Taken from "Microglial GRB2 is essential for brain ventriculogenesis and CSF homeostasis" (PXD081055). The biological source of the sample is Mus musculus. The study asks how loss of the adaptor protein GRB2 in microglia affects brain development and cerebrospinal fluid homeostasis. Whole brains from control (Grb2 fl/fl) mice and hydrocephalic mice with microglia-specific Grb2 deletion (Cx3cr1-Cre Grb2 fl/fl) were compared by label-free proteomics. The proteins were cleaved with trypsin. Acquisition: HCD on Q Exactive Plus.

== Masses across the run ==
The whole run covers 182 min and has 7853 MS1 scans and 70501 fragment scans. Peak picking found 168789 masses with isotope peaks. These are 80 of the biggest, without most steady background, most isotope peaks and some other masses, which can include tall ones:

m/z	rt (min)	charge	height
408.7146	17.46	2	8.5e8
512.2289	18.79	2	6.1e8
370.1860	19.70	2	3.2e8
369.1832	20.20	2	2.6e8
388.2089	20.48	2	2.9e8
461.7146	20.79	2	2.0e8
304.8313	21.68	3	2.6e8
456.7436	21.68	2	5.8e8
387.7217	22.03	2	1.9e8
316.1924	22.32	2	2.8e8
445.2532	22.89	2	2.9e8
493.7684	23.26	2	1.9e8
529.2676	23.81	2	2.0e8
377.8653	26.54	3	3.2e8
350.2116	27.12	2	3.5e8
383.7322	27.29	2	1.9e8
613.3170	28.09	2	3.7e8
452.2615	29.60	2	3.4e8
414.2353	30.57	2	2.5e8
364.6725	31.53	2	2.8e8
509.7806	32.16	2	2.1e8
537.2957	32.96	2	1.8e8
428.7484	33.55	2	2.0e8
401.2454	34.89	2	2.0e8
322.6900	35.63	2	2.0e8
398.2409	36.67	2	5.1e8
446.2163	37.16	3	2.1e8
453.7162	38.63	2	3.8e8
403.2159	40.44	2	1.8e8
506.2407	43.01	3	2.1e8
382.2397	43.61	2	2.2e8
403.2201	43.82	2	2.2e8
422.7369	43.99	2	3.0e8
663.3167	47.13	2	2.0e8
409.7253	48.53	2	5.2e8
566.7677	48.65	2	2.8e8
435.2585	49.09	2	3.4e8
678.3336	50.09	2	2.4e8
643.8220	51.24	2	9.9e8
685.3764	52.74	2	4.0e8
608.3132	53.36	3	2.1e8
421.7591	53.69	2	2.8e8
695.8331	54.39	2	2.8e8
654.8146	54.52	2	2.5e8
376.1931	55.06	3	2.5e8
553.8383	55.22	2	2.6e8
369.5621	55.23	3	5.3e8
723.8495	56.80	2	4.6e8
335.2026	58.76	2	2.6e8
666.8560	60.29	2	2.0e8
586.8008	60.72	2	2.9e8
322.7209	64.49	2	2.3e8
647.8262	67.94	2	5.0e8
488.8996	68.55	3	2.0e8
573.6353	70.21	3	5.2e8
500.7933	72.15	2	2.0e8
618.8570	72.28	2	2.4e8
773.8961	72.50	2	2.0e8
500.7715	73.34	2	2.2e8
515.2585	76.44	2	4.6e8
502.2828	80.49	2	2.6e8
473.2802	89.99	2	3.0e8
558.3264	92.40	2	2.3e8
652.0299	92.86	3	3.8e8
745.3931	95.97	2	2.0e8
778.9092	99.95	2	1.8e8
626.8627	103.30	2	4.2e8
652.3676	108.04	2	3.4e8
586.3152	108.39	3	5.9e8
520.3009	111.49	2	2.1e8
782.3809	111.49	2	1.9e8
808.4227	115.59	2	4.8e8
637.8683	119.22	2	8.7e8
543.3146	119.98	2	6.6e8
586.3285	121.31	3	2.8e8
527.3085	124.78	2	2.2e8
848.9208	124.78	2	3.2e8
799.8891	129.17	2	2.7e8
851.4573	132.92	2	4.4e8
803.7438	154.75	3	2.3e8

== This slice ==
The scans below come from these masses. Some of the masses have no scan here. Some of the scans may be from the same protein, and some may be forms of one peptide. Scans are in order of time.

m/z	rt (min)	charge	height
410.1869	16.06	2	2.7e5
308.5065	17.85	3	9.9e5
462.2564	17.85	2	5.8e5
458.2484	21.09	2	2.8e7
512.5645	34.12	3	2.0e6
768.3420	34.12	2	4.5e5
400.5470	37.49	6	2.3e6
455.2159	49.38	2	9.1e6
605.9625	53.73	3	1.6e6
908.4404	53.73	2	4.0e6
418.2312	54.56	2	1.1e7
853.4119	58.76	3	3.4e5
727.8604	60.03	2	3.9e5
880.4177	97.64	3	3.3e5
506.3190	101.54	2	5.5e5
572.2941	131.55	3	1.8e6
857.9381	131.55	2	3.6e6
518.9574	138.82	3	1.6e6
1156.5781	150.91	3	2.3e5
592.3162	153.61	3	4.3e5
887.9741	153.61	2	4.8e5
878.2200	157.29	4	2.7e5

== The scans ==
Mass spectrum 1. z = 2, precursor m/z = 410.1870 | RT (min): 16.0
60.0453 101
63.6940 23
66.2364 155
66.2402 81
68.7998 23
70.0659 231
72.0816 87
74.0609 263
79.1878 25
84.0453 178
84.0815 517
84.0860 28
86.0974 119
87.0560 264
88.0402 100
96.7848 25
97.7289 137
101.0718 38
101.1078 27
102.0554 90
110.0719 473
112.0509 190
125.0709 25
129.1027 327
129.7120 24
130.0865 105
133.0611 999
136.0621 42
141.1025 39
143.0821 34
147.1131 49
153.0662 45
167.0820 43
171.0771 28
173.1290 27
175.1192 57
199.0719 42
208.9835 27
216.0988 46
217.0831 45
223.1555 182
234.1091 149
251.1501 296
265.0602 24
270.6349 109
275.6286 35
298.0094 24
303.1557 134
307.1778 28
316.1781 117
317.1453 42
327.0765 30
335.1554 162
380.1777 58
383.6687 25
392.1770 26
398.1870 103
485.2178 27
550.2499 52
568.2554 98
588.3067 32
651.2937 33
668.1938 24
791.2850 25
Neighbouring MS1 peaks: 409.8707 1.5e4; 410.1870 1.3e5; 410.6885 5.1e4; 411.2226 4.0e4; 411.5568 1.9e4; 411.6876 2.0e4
Suggested sequence: HIM[+15.9949]STTN
Match confidence: high, 98%
Source protein: Vesicular glutamate transporter 1 (Slc17a7, Q3TXX4)
Interpreted peaks:
60.0453 → immonium S
74.0609 → immonium T
86.0974 → immonium L/I
87.0560 → immonium N
110.0719 → immonium H
133.0611 → y1
216.0988 → y2-H2O
217.0831 → y2-NH3
223.1555 → a2
234.1091 → y2
251.1501 → b2
317.1453 → y3-H2O
335.1554 → y3
380.1777 → b3-H2O
398.1870 → b3
485.2178 → b4
568.2554 → b5-H2O

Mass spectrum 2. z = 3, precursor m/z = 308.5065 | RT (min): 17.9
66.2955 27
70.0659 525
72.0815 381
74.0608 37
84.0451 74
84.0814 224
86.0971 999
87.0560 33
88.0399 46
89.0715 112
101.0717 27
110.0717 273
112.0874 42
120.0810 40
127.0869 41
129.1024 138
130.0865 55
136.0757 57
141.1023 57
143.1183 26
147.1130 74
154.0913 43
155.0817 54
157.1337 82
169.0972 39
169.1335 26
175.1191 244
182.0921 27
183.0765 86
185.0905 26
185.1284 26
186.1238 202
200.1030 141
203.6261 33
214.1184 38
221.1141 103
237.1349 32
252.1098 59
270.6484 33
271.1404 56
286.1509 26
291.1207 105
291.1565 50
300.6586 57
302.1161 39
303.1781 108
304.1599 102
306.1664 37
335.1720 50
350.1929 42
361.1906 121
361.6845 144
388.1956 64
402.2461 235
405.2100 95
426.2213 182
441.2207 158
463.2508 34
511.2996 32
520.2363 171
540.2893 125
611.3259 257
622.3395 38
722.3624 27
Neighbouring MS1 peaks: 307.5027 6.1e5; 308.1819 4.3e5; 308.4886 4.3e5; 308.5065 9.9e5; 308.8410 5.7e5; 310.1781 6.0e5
Suggested sequence: LAQAVHER
Match confidence: high, 99%
Source protein: Acyl-coenzyme A thioesterase 2, mitochondrial (Acot2, Q9QYR9)
Interpreted peaks:
72.0815 → immonium V
84.0451 → immonium E-H2O
86.0971 → immonium L/I
101.0717 → immonium Q
110.0717 → immonium H
112.0874 → immonium R-NH3
157.1337 → a2
175.1191 → y1
185.1284 → b2
200.1030 → internal AQ
221.1141 → y3 2+
237.1349 → internal VH
270.6484 → y4 2+
271.1404 → internal AQA
286.1509 → y2-H2O
304.1599 → y2
306.1664 → y5 2+
361.1906 → y6-H2O 2+
361.6845 → y6-NH3 2+
441.2207 → y3
540.2893 → y4
611.3259 → y5
722.3624 → y6-NH3

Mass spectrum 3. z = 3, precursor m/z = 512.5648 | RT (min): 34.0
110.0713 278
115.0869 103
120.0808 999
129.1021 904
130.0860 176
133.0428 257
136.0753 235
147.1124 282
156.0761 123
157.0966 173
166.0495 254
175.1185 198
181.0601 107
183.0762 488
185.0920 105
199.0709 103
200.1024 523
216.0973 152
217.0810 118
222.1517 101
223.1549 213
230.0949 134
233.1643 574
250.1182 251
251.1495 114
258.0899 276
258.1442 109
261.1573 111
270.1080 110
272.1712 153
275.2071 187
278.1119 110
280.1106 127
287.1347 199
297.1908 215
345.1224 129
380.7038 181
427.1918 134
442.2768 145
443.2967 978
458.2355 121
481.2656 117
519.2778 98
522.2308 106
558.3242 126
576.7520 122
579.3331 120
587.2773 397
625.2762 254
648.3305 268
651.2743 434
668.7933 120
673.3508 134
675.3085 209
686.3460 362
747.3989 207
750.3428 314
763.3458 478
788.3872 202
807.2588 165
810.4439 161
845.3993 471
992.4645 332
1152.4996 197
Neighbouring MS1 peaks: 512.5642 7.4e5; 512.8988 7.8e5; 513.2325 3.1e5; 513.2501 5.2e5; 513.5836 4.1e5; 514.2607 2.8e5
Suggested sequence: AQSPC[+57.0215]FGDDDPAKK
Match confidence: high, 99%
Source protein: Secernin-1 (Scrn1, Q9CZC8)
Interpreted peaks:
120.0808 → immonium F
129.1021 → y1-H2O
130.0860 → y1-NH3
133.0428 → immonium C(cam)
147.1124 → y1
183.0762 → b2-NH3
200.1024 → b2
222.1517 → y4 2+
270.1080 → b3-NH3
275.2071 → y2
287.1347 → b3
297.1908 → internal PAK
345.1224 → internal SPC[+57.0215]
443.2967 → y4
558.3242 → y5
576.7520 → y10 2+
625.2762 → y11 2+
668.7933 → y12 2+
673.3508 → y6
845.3993 → y8
992.4645 → y9
1152.4996 → y10

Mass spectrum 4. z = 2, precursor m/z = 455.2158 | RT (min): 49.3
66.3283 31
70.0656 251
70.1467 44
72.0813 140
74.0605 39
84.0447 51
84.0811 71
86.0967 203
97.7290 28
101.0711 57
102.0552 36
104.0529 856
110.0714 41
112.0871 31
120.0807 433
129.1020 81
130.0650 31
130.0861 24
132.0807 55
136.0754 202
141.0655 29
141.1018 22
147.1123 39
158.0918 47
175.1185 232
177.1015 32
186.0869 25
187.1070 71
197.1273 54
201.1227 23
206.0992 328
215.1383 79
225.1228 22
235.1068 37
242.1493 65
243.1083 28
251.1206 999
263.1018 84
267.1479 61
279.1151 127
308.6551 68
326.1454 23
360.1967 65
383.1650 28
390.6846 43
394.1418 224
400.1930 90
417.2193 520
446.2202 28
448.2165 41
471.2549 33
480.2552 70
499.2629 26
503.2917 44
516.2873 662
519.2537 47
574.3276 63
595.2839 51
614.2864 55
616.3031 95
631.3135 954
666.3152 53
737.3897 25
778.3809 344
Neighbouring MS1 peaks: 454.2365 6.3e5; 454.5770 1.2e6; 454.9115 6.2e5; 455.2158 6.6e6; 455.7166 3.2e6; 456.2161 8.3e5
Suggested sequence: MFDVGGQR
Match confidence: high, 99%
Source protein: Guanine nucleotide-binding protein G(s) subunit alpha isoforms XLas (Gnas, Q6R0H7) (or a close relative)
Interpreted peaks:
72.0813 → immonium V
84.0447 → immonium Q-NH3
101.0711 → immonium Q
104.0529 → immonium M
112.0871 → immonium R-NH3
120.0807 → immonium F
158.0918 → y1-NH3
175.1185 → y1
186.0869 → internal GQ
235.1068 → internal FD-CO
243.1083 → internal GGQ
251.1206 → a2
263.1018 → internal FD
279.1151 → b2
360.1967 → y3
394.1418 → b3
400.1930 → y4-NH3
417.2193 → y4
499.2629 → y5-NH3
516.2873 → y5
614.2864 → y6-NH3
631.3135 → y6
778.3809 → y7

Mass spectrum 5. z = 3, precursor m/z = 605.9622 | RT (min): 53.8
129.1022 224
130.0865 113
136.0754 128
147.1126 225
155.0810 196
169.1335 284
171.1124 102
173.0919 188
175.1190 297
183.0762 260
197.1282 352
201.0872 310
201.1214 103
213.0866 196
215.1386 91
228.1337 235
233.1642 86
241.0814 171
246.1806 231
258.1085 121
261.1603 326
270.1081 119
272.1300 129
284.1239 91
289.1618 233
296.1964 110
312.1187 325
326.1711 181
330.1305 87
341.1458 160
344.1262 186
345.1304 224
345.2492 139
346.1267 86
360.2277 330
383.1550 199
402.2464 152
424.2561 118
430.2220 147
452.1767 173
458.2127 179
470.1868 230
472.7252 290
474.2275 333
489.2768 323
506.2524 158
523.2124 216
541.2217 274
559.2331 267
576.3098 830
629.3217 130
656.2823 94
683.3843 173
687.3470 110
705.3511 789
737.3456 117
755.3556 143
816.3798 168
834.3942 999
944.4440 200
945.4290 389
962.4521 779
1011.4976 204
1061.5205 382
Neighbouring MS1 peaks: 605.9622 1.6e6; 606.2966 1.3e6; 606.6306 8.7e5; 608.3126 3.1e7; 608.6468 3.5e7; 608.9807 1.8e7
Suggested sequence: EAEASAPVVQEESSINR
Match confidence: high, 99%
Source protein: PHD finger protein 24 (Phf24, Q80TL4)
Interpreted peaks:
169.1335 → internal PV-CO
173.0919 → a2
175.1190 → y1
183.0762 → b2-H2O
197.1282 → internal PV
201.0872 → b2
201.1214 → internal SI
228.1337 → internal VQ
258.1085 → internal QE
289.1618 → y2
296.1964 → internal PVV
312.1187 → b3-H2O
330.1305 → b3
346.1267 → internal EES
383.1550 → b4-H2O
402.2464 → y3
424.2561 → internal PVVQ
470.1868 → b5-H2O
472.7252 → y8-H2O 2+
489.2768 → y4
541.2217 → b6-H2O
559.2331 → b6
576.3098 → y5
629.3217 → y11 2+
656.2823 → b7
687.3470 → y6-H2O
705.3511 → y6
737.3456 → b8-H2O
755.3556 → b8
816.3798 → y7-H2O
834.3942 → y7
944.4440 → y8-H2O
945.4290 → y8-NH3
962.4521 → y8
1061.5205 → y9

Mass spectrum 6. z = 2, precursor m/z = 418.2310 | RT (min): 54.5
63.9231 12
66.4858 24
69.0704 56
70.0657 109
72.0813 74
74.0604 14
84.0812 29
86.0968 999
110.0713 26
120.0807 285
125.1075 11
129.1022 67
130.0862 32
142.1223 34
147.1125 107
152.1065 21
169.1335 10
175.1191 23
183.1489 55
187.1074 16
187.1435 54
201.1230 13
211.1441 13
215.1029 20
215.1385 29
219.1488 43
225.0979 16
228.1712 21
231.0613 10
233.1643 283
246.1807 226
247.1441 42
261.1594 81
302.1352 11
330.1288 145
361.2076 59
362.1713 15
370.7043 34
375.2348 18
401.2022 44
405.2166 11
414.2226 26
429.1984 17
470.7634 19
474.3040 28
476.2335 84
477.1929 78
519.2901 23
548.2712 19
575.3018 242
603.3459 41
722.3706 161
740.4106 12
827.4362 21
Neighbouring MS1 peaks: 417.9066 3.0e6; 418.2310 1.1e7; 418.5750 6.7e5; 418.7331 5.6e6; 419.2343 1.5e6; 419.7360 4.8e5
Suggested sequence: IFVDDVK
Match confidence: high, 99%
Source protein: Secernin-1 (Scrn1, Q9CZC8)
Interpreted peaks:
72.0813 → immonium V
84.0812 → immonium K-NH3
86.0968 → immonium L/I
120.0807 → immonium F
129.1022 → y1-H2O
130.0862 → y1-NH3
147.1125 → y1
187.1074 → internal VD-CO
215.1029 → internal VD
219.1488 → internal FV-CO
228.1712 → y2-H2O
231.0613 → internal DD
233.1643 → a2
246.1807 → y2
247.1441 → internal FV
261.1594 → b2
330.1288 → internal VDD
361.2076 → y3
362.1713 → internal FVD
429.1984 → internal VDDV
476.2335 → y4
575.3018 → y5
722.3706 → y6

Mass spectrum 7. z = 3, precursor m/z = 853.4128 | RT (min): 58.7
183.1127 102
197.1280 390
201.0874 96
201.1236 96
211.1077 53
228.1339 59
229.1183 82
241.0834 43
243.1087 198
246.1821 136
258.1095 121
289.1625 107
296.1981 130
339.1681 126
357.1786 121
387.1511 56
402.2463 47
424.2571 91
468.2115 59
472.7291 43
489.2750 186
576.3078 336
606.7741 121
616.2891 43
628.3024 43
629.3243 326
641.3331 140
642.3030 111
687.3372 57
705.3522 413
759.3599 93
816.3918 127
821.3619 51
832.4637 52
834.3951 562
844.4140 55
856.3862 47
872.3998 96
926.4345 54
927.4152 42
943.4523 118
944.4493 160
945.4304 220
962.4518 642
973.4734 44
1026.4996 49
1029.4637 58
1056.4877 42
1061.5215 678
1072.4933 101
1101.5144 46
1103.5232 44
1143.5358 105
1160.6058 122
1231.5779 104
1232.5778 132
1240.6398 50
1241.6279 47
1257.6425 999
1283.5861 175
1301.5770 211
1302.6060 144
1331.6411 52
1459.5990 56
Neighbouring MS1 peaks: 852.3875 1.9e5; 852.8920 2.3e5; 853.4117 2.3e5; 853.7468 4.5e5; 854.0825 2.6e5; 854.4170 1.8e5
Compared with scan 5, this peptide measures about 742.35 Da heavier. Recurring here: that scan's y3, y4, y5, y6, y7, y8, y9 and y11 2+. Shifted by that mass: scan 5's b3 to 1072.4933 (b9 here), b6 to 1301.5770 (b12 here).
Suggested sequence: EVQEEKEAEASAPVVQEESSINR
Match confidence: high, 99%
Source protein: PHD finger protein 24 (Phf24, Q80TL4)
Interpreted peaks:
197.1280 → internal PV
201.0874 → internal EA
201.1236 → a2
211.1077 → b2-H2O
228.1339 → internal VQ
229.1183 → b2
258.1095 → internal QE
289.1625 → y2
296.1981 → internal PVV
339.1681 → b3-H2O
357.1786 → b3
387.1511 → internal QEE
402.2463 → y3
424.2571 → internal PVVQ
468.2115 → b4-H2O
472.7291 → y8-H2O 2+
489.2750 → y4
576.3078 → y5
606.7741 → b11-H2O 2+
629.3243 → y11 2+
687.3372 → y6-H2O
705.3522 → y6
816.3918 → y7-H2O
834.3951 → y7
872.3998 → b7
944.4493 → y8-H2O
945.4304 → y8-NH3
962.4518 → y8
1061.5215 → y9
1072.4933 → b9
1101.5144 → y20 2+
1160.6058 → y10
1257.6425 → y11
1283.5861 → b12-H2O
1301.5770 → b12

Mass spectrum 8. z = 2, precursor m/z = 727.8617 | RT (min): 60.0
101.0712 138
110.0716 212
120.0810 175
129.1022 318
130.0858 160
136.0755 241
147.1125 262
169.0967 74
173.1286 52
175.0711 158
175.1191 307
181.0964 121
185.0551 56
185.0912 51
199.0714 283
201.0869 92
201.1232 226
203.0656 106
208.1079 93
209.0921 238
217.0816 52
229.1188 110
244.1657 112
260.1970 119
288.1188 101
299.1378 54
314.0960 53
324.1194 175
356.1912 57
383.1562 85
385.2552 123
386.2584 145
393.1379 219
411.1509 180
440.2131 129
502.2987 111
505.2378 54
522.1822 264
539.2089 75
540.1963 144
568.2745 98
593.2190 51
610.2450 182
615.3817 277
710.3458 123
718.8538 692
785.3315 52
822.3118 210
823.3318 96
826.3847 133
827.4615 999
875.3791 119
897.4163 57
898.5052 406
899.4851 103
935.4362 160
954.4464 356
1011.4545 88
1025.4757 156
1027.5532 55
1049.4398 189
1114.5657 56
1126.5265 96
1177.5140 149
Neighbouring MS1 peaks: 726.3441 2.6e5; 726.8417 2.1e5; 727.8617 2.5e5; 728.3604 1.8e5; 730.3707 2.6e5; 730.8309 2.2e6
Suggested sequence: QPDSEAPDLNQLK
Match confidence: high, 99%
Source protein: RIKEN cDNA 2900026A02 gene (2900026A02Rik, A0A1D5RLN6)
Interpreted peaks:
101.0712 → a1
129.1022 → y1-H2O
130.0858 → y1-NH3
147.1125 → y1
169.0967 → internal AP
175.0711 → internal DS-CO
185.0551 → internal DS-H2O
199.0714 → internal SE-H2O
201.0869 → internal EA
201.1232 → internal DL-CO
203.0656 → internal DS
208.1079 → b2-H2O
209.0921 → b2-NH3
217.0816 → internal SE
229.1188 → internal DL
260.1970 → y2
288.1188 → internal SEA
324.1194 → b3-NH3
356.1912 → internal LNQ
411.1509 → b4-NH3
440.2131 → internal PDLN
502.2987 → y4
539.2089 → b5-H2O
540.1963 → b5-NH3
568.2745 → internal PDLNQ
610.2450 → b6-H2O
615.3817 → y5
718.8538 → prec-H2O 2+
827.4615 → y7
898.5052 → y8
1114.5657 → y10
1177.5140 → b11-H2O

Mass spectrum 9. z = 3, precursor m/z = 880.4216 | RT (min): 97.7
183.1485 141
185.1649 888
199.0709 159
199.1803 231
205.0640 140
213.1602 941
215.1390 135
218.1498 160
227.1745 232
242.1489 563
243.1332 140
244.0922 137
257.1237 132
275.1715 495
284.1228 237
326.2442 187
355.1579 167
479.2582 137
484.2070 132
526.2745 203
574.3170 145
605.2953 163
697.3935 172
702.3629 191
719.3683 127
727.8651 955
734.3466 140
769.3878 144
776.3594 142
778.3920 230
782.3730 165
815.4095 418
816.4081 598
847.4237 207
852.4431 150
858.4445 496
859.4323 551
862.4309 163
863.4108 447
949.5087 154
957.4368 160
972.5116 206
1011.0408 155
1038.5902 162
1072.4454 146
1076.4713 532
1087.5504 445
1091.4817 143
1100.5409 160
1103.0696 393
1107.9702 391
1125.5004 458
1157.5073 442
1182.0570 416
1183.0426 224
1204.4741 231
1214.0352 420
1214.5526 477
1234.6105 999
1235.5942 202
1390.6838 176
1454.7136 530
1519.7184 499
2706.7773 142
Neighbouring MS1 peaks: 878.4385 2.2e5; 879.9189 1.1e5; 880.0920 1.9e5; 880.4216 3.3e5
Suggested sequence: IVIVAEQRPDSTEEDSFQWM[+15.9949]SR
Match confidence: low, 60%
Lower-ranked matches: anything else (low, 40%)
Source protein: Disco interacting protein 2 homolog C (Dip2c, E9PWR4), if the peptide is right
Interpreted peaks:
185.1649 → a2
213.1602 → b2
326.2442 → b3
957.4368 → y7
1072.4454 → y8
1107.9702 → y18 2+
1125.5004 → y19-CH4SO 2+
1157.5073 → y19 2+
1182.0570 → y20-CH4SO 2+
1214.0352 → y20 2+

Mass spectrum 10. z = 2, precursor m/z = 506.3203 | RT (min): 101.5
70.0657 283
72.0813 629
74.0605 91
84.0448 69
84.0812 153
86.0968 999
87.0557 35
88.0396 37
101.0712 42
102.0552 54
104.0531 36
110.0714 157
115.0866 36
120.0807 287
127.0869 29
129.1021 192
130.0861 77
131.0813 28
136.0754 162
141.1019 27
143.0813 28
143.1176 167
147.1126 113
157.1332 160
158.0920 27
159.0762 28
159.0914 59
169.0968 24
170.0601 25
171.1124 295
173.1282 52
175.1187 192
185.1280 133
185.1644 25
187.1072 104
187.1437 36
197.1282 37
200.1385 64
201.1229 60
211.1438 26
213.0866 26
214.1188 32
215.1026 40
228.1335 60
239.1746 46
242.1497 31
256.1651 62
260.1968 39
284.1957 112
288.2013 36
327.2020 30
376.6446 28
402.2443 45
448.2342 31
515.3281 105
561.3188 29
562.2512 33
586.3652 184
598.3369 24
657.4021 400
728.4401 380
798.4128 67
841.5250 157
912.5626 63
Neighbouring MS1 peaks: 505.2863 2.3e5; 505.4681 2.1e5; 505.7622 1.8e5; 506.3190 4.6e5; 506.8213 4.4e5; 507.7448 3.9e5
Suggested sequence: VALAAALNLR
Match confidence: high, 99%
Source protein: Mevalonate kinase (Mvk, Q9R008)
Interpreted peaks:
72.0813 → immonium V
86.0968 → immonium L/I
87.0557 → immonium N
115.0866 → internal AA-CO
143.0813 → internal AA
143.1176 → a2
157.1332 → internal AL-CO
158.0920 → y1-NH3
171.1124 → b2
175.1187 → y1
185.1280 → internal AL
200.1385 → internal LN-CO
214.1188 → internal AAA
228.1335 → internal LN
256.1651 → internal ALA
284.1957 → b3
288.2013 → y2
327.2020 → internal ALAA
402.2443 → y3
515.3281 → y4
586.3652 → y5
657.4021 → y6
728.4401 → y7
841.5250 → y8
912.5626 → y9

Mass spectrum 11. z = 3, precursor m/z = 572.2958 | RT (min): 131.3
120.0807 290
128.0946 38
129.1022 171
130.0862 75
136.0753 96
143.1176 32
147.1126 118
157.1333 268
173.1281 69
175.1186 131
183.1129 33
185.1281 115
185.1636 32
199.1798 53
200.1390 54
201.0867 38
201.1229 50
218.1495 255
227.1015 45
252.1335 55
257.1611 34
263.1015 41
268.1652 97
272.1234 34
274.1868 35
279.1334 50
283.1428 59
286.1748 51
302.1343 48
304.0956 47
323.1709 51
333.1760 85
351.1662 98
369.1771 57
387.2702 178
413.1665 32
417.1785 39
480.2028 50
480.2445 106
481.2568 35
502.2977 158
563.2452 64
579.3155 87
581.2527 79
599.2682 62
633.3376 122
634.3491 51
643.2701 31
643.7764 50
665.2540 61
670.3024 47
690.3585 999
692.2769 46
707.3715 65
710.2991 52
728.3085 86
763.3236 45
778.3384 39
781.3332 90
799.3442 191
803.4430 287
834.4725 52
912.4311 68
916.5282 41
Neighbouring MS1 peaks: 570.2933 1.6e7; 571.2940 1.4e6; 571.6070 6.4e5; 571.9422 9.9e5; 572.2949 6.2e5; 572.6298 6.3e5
Suggested sequence: EPAAETEALLGMDLVR
Match confidence: high, 99%
Source protein: Secernin-1 (Scrn1, Q9CZC8)
Interpreted peaks:
157.1333 → internal AL-CO
175.1186 → y1
185.1281 → internal AL
201.0867 → internal AE
227.1015 → b2
257.1611 → y2-NH3
272.1234 → internal AAE
274.1868 → y2
302.1343 → internal AET
304.0956 → internal GMD
351.1662 → b4-H2O
369.1771 → b4
387.2702 → y3
417.1785 → internal LGMD
480.2028 → b5-H2O
502.2977 → y4
581.2527 → b6-H2O
599.2682 → b6
633.3376 → y5
690.3585 → y6
710.2991 → b7-H2O
728.3085 → b7
781.3332 → b8-H2O
799.3442 → b8
803.4430 → y7
912.4311 → b9
916.5282 → y8

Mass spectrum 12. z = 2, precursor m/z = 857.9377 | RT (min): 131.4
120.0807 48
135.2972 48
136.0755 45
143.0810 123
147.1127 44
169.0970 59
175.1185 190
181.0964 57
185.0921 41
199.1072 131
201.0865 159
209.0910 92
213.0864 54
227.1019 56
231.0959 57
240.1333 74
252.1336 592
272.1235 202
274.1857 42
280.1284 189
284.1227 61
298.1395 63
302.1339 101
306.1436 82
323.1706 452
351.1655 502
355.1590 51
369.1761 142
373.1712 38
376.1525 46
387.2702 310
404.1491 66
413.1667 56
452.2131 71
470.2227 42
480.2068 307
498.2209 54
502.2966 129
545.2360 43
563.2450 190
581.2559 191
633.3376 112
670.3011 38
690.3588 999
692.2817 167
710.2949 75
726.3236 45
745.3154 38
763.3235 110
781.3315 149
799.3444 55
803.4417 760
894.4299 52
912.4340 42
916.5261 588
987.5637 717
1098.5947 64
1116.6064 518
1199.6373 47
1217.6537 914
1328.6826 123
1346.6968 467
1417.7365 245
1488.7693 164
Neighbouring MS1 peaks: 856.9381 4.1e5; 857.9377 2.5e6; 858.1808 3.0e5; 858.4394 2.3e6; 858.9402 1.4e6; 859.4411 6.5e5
Same neutral mass as scan 11, at another charge and at about the same time. Recurring here: that scan's y1, y2, y3, y4, y5, y6, y7 and y8.
Suggested sequence: EPAAETEALLGMDLVR
Match confidence: high, 99%
Source protein: Secernin-1 (Scrn1, Q9CZC8)
Interpreted peaks:
143.0810 → internal AA
169.0970 → internal PA
175.1185 → y1
199.1072 → a2
201.0865 → internal AE
209.0910 → b2-H2O
213.0864 → internal ET-H2O
227.1019 → b2
231.0959 → internal ET
240.1333 → internal PAA
272.1235 → internal AAE
274.1857 → y2
280.1284 → b3-H2O
284.1227 → internal AET-H2O
298.1395 → b3
302.1339 → internal AET
351.1655 → b4-H2O
369.1761 → b4
373.1712 → internal AAET
387.2702 → y3
470.2227 → a5
480.2068 → b5-H2O
498.2209 → b5
502.2966 → y4
581.2559 → b6-H2O
633.3376 → y5
690.3588 → y6
710.2949 → b7-H2O
781.3315 → b8-H2O
799.3444 → b8
803.4417 → y7
912.4340 → b9
916.5261 → y8
987.5637 → y9
1098.5947 → y10-H2O
1116.6064 → y10
1199.6373 → y11-H2O
1217.6537 → y11
1328.6826 → y12-H2O
1346.6968 → y12
1417.7365 → y13
1488.7693 → y14

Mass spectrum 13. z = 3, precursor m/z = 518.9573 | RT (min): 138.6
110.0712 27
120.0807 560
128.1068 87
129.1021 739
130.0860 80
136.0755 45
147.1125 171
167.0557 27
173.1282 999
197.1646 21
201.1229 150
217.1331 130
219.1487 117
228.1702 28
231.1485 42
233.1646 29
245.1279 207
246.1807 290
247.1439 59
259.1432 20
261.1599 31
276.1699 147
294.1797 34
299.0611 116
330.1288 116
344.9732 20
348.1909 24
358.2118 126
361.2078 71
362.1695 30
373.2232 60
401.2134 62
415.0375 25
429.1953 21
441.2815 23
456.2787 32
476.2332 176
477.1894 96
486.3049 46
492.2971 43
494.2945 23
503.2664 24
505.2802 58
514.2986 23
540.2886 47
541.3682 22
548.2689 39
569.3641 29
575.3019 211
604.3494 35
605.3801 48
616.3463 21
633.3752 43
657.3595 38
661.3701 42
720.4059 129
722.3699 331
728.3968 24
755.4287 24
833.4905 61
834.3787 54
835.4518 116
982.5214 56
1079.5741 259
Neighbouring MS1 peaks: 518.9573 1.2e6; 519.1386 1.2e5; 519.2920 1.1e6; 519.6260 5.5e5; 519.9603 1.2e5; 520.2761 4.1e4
Against scan 6, this peptide measures about 719.40 Da heavier. Recurring here: that scan's y1, y2, y3, y4, y5 and y6.
Suggested sequence: SIFKPFIFVDDVK
Match confidence: high, 99%
Source protein: Secernin-1 (Scrn1, Q9CZC8)
Interpreted peaks:
120.0807 → immonium F
129.1021 → y1-H2O
130.0860 → y1-NH3
147.1125 → y1
173.1282 → a2
201.1229 → b2
217.1331 → internal PF-CO
219.1487 → internal FV-CO
228.1702 → y2-H2O
233.1646 → internal IF-CO
245.1279 → internal PF
246.1807 → y2
247.1439 → internal FV
261.1599 → internal IF
276.1699 → internal FK
330.1288 → internal VDD
348.1909 → b3
358.2118 → internal PFI
361.2078 → y3
362.1695 → internal FVD
373.2232 → internal FKP
429.1953 → internal VDDV
476.2332 → y4
486.3049 → internal IFKP
505.2802 → internal PFIF
540.2886 → y9 2+
575.3019 → y5
604.3494 → internal PFIFV
720.4059 → b6
722.3699 → y6
833.4905 → b7
835.4518 → y7
982.5214 → y8
1079.5741 → y9

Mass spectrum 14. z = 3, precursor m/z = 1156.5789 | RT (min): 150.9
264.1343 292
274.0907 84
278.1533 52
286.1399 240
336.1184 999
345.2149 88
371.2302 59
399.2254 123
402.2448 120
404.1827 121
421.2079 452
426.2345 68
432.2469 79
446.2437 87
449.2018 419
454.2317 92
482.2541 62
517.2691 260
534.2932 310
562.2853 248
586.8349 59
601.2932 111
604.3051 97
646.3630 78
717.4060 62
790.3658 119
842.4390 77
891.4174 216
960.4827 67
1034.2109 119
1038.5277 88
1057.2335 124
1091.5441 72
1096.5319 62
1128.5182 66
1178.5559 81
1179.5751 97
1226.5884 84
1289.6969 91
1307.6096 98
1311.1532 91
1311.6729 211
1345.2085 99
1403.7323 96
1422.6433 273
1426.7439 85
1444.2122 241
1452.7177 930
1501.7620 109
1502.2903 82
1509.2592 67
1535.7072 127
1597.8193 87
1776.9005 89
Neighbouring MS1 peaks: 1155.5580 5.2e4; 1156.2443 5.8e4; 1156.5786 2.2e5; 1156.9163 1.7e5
Suggested sequence: no confident match

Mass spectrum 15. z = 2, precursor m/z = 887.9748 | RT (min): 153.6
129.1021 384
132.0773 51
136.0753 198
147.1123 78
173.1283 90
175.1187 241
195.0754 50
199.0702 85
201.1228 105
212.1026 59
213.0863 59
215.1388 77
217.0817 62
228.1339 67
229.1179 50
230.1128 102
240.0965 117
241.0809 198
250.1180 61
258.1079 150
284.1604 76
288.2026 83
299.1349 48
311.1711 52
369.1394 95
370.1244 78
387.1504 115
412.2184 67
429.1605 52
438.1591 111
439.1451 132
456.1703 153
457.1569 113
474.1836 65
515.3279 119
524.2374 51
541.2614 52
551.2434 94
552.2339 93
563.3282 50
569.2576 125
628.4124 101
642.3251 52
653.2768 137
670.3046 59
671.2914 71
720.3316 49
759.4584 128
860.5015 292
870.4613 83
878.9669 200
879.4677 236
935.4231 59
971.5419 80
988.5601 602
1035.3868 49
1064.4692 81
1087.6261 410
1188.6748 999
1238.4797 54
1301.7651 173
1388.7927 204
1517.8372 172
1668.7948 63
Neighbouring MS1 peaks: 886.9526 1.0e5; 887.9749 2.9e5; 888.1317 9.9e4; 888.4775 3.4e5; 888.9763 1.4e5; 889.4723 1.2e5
Suggested sequence: QEESITVQTMINILR
Match confidence: high, 99%
Source protein: Secernin-1 (Scrn1, Q9CZC8)
Interpreted peaks:
173.1283 → internal SI-CO
175.1187 → y1
199.0702 → internal ES-H2O
201.1228 → internal SI
215.1388 → internal IT
217.0817 → internal ES
228.1339 → internal VQ
230.1128 → a2
240.0965 → b2-H2O
241.0809 → b2-NH3
258.1079 → b2
288.2026 → y2
369.1394 → b3-H2O
370.1244 → b3-NH3
387.1504 → b3
456.1703 → b4-H2O
457.1569 → b4-NH3
474.1836 → b4
515.3279 → y4
569.2576 → b5-H2O
628.4124 → y5
670.3046 → b6-H2O
671.2914 → b6-NH3
759.4584 → y6
860.5015 → y7
878.9669 → prec-H2O 2+
879.4677 → prec-H2O 2+ M+1
971.5419 → y8-NH3
988.5601 → y8
1087.6261 → y9
1188.6748 → y10
1301.7651 → y11
1388.7927 → y12
1517.8372 → y13

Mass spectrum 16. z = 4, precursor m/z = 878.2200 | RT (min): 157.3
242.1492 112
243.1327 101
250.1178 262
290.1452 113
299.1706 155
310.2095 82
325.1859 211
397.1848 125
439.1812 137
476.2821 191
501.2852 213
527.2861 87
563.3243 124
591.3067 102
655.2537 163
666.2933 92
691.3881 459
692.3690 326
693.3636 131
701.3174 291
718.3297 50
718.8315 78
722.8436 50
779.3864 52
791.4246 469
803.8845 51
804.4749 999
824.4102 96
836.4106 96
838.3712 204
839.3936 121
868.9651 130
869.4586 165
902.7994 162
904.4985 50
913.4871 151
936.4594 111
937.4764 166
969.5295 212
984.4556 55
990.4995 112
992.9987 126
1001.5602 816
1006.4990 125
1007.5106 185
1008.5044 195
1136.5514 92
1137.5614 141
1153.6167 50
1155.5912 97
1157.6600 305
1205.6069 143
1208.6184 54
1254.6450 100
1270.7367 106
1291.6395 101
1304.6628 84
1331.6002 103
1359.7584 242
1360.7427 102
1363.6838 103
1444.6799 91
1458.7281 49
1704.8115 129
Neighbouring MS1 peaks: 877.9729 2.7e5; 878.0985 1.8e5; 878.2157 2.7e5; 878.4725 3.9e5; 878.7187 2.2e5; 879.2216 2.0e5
Suggested sequence: no confident match
Several fragments fit a peptide of similar m/z: LIQHAQIPPEDSEIITNMAHLGVPIVTDSTLR [z=4] - y4 476.2821, y5 591.3067, b6 691.3881, y7 791.4246, b7 804.4749, y9 1001.5602, y11 1157.6600, y12 1270.7367, b13 1458.7281

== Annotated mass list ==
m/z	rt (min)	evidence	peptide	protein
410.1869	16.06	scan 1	HIM[+15.9949]STTN	Slc17a7
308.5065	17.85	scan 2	LAQAVHER	Acot2
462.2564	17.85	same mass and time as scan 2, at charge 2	LAQAVHER	Acot2
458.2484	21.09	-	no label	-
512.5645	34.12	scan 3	AQSPC[+57.0215]FGDDDPAKK	Scrn1
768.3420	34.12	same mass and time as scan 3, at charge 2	AQSPC[+57.0215]FGDDDPAKK	Scrn1
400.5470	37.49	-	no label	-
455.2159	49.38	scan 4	MFDVGGQR	Gnas (or a close relative)
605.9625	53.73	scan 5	EAEASAPVVQEESSINR	Phf24
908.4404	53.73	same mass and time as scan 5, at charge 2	EAEASAPVVQEESSINR	Phf24
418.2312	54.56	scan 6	IFVDDVK	Scrn1
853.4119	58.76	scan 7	EVQEEKEAEASAPVVQEESSINR	Phf24
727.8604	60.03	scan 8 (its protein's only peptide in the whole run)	QPDSEAPDLNQLK	RIKEN cDNA 2900026A02 gene (A0A1D5RLN6) (rests on one peptide)
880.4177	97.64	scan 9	IVIVAEQRPDSTEEDSFQWM[+15.9949]SR (uncertain)	Dip2c, if the peptide is right
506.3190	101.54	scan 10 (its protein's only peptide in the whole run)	VALAAALNLR	Mvk (rests on one peptide)
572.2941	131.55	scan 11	EPAAETEALLGMDLVR	Scrn1
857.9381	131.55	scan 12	EPAAETEALLGMDLVR	Scrn1
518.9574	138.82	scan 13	SIFKPFIFVDDVK	Scrn1
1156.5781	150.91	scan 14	no label	-
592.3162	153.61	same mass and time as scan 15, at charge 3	QEESITVQTMINILR	Scrn1
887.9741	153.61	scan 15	QEESITVQTMINILR	Scrn1
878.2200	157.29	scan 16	no label	-

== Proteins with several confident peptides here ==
- Scans 3, 6, 11, 12, 13 and 15: 5 peptides of Secernin-1 (Scrn1, Q9CZC8). These scans cover residues 99-114, 245-259, 303-315 and 320-333 of its 414 residues.
- Scans 5 and 7: 2 peptides of PHD finger protein 24 (Phf24, Q80TL4). These scans cover residues 54-76 of its 400 residues.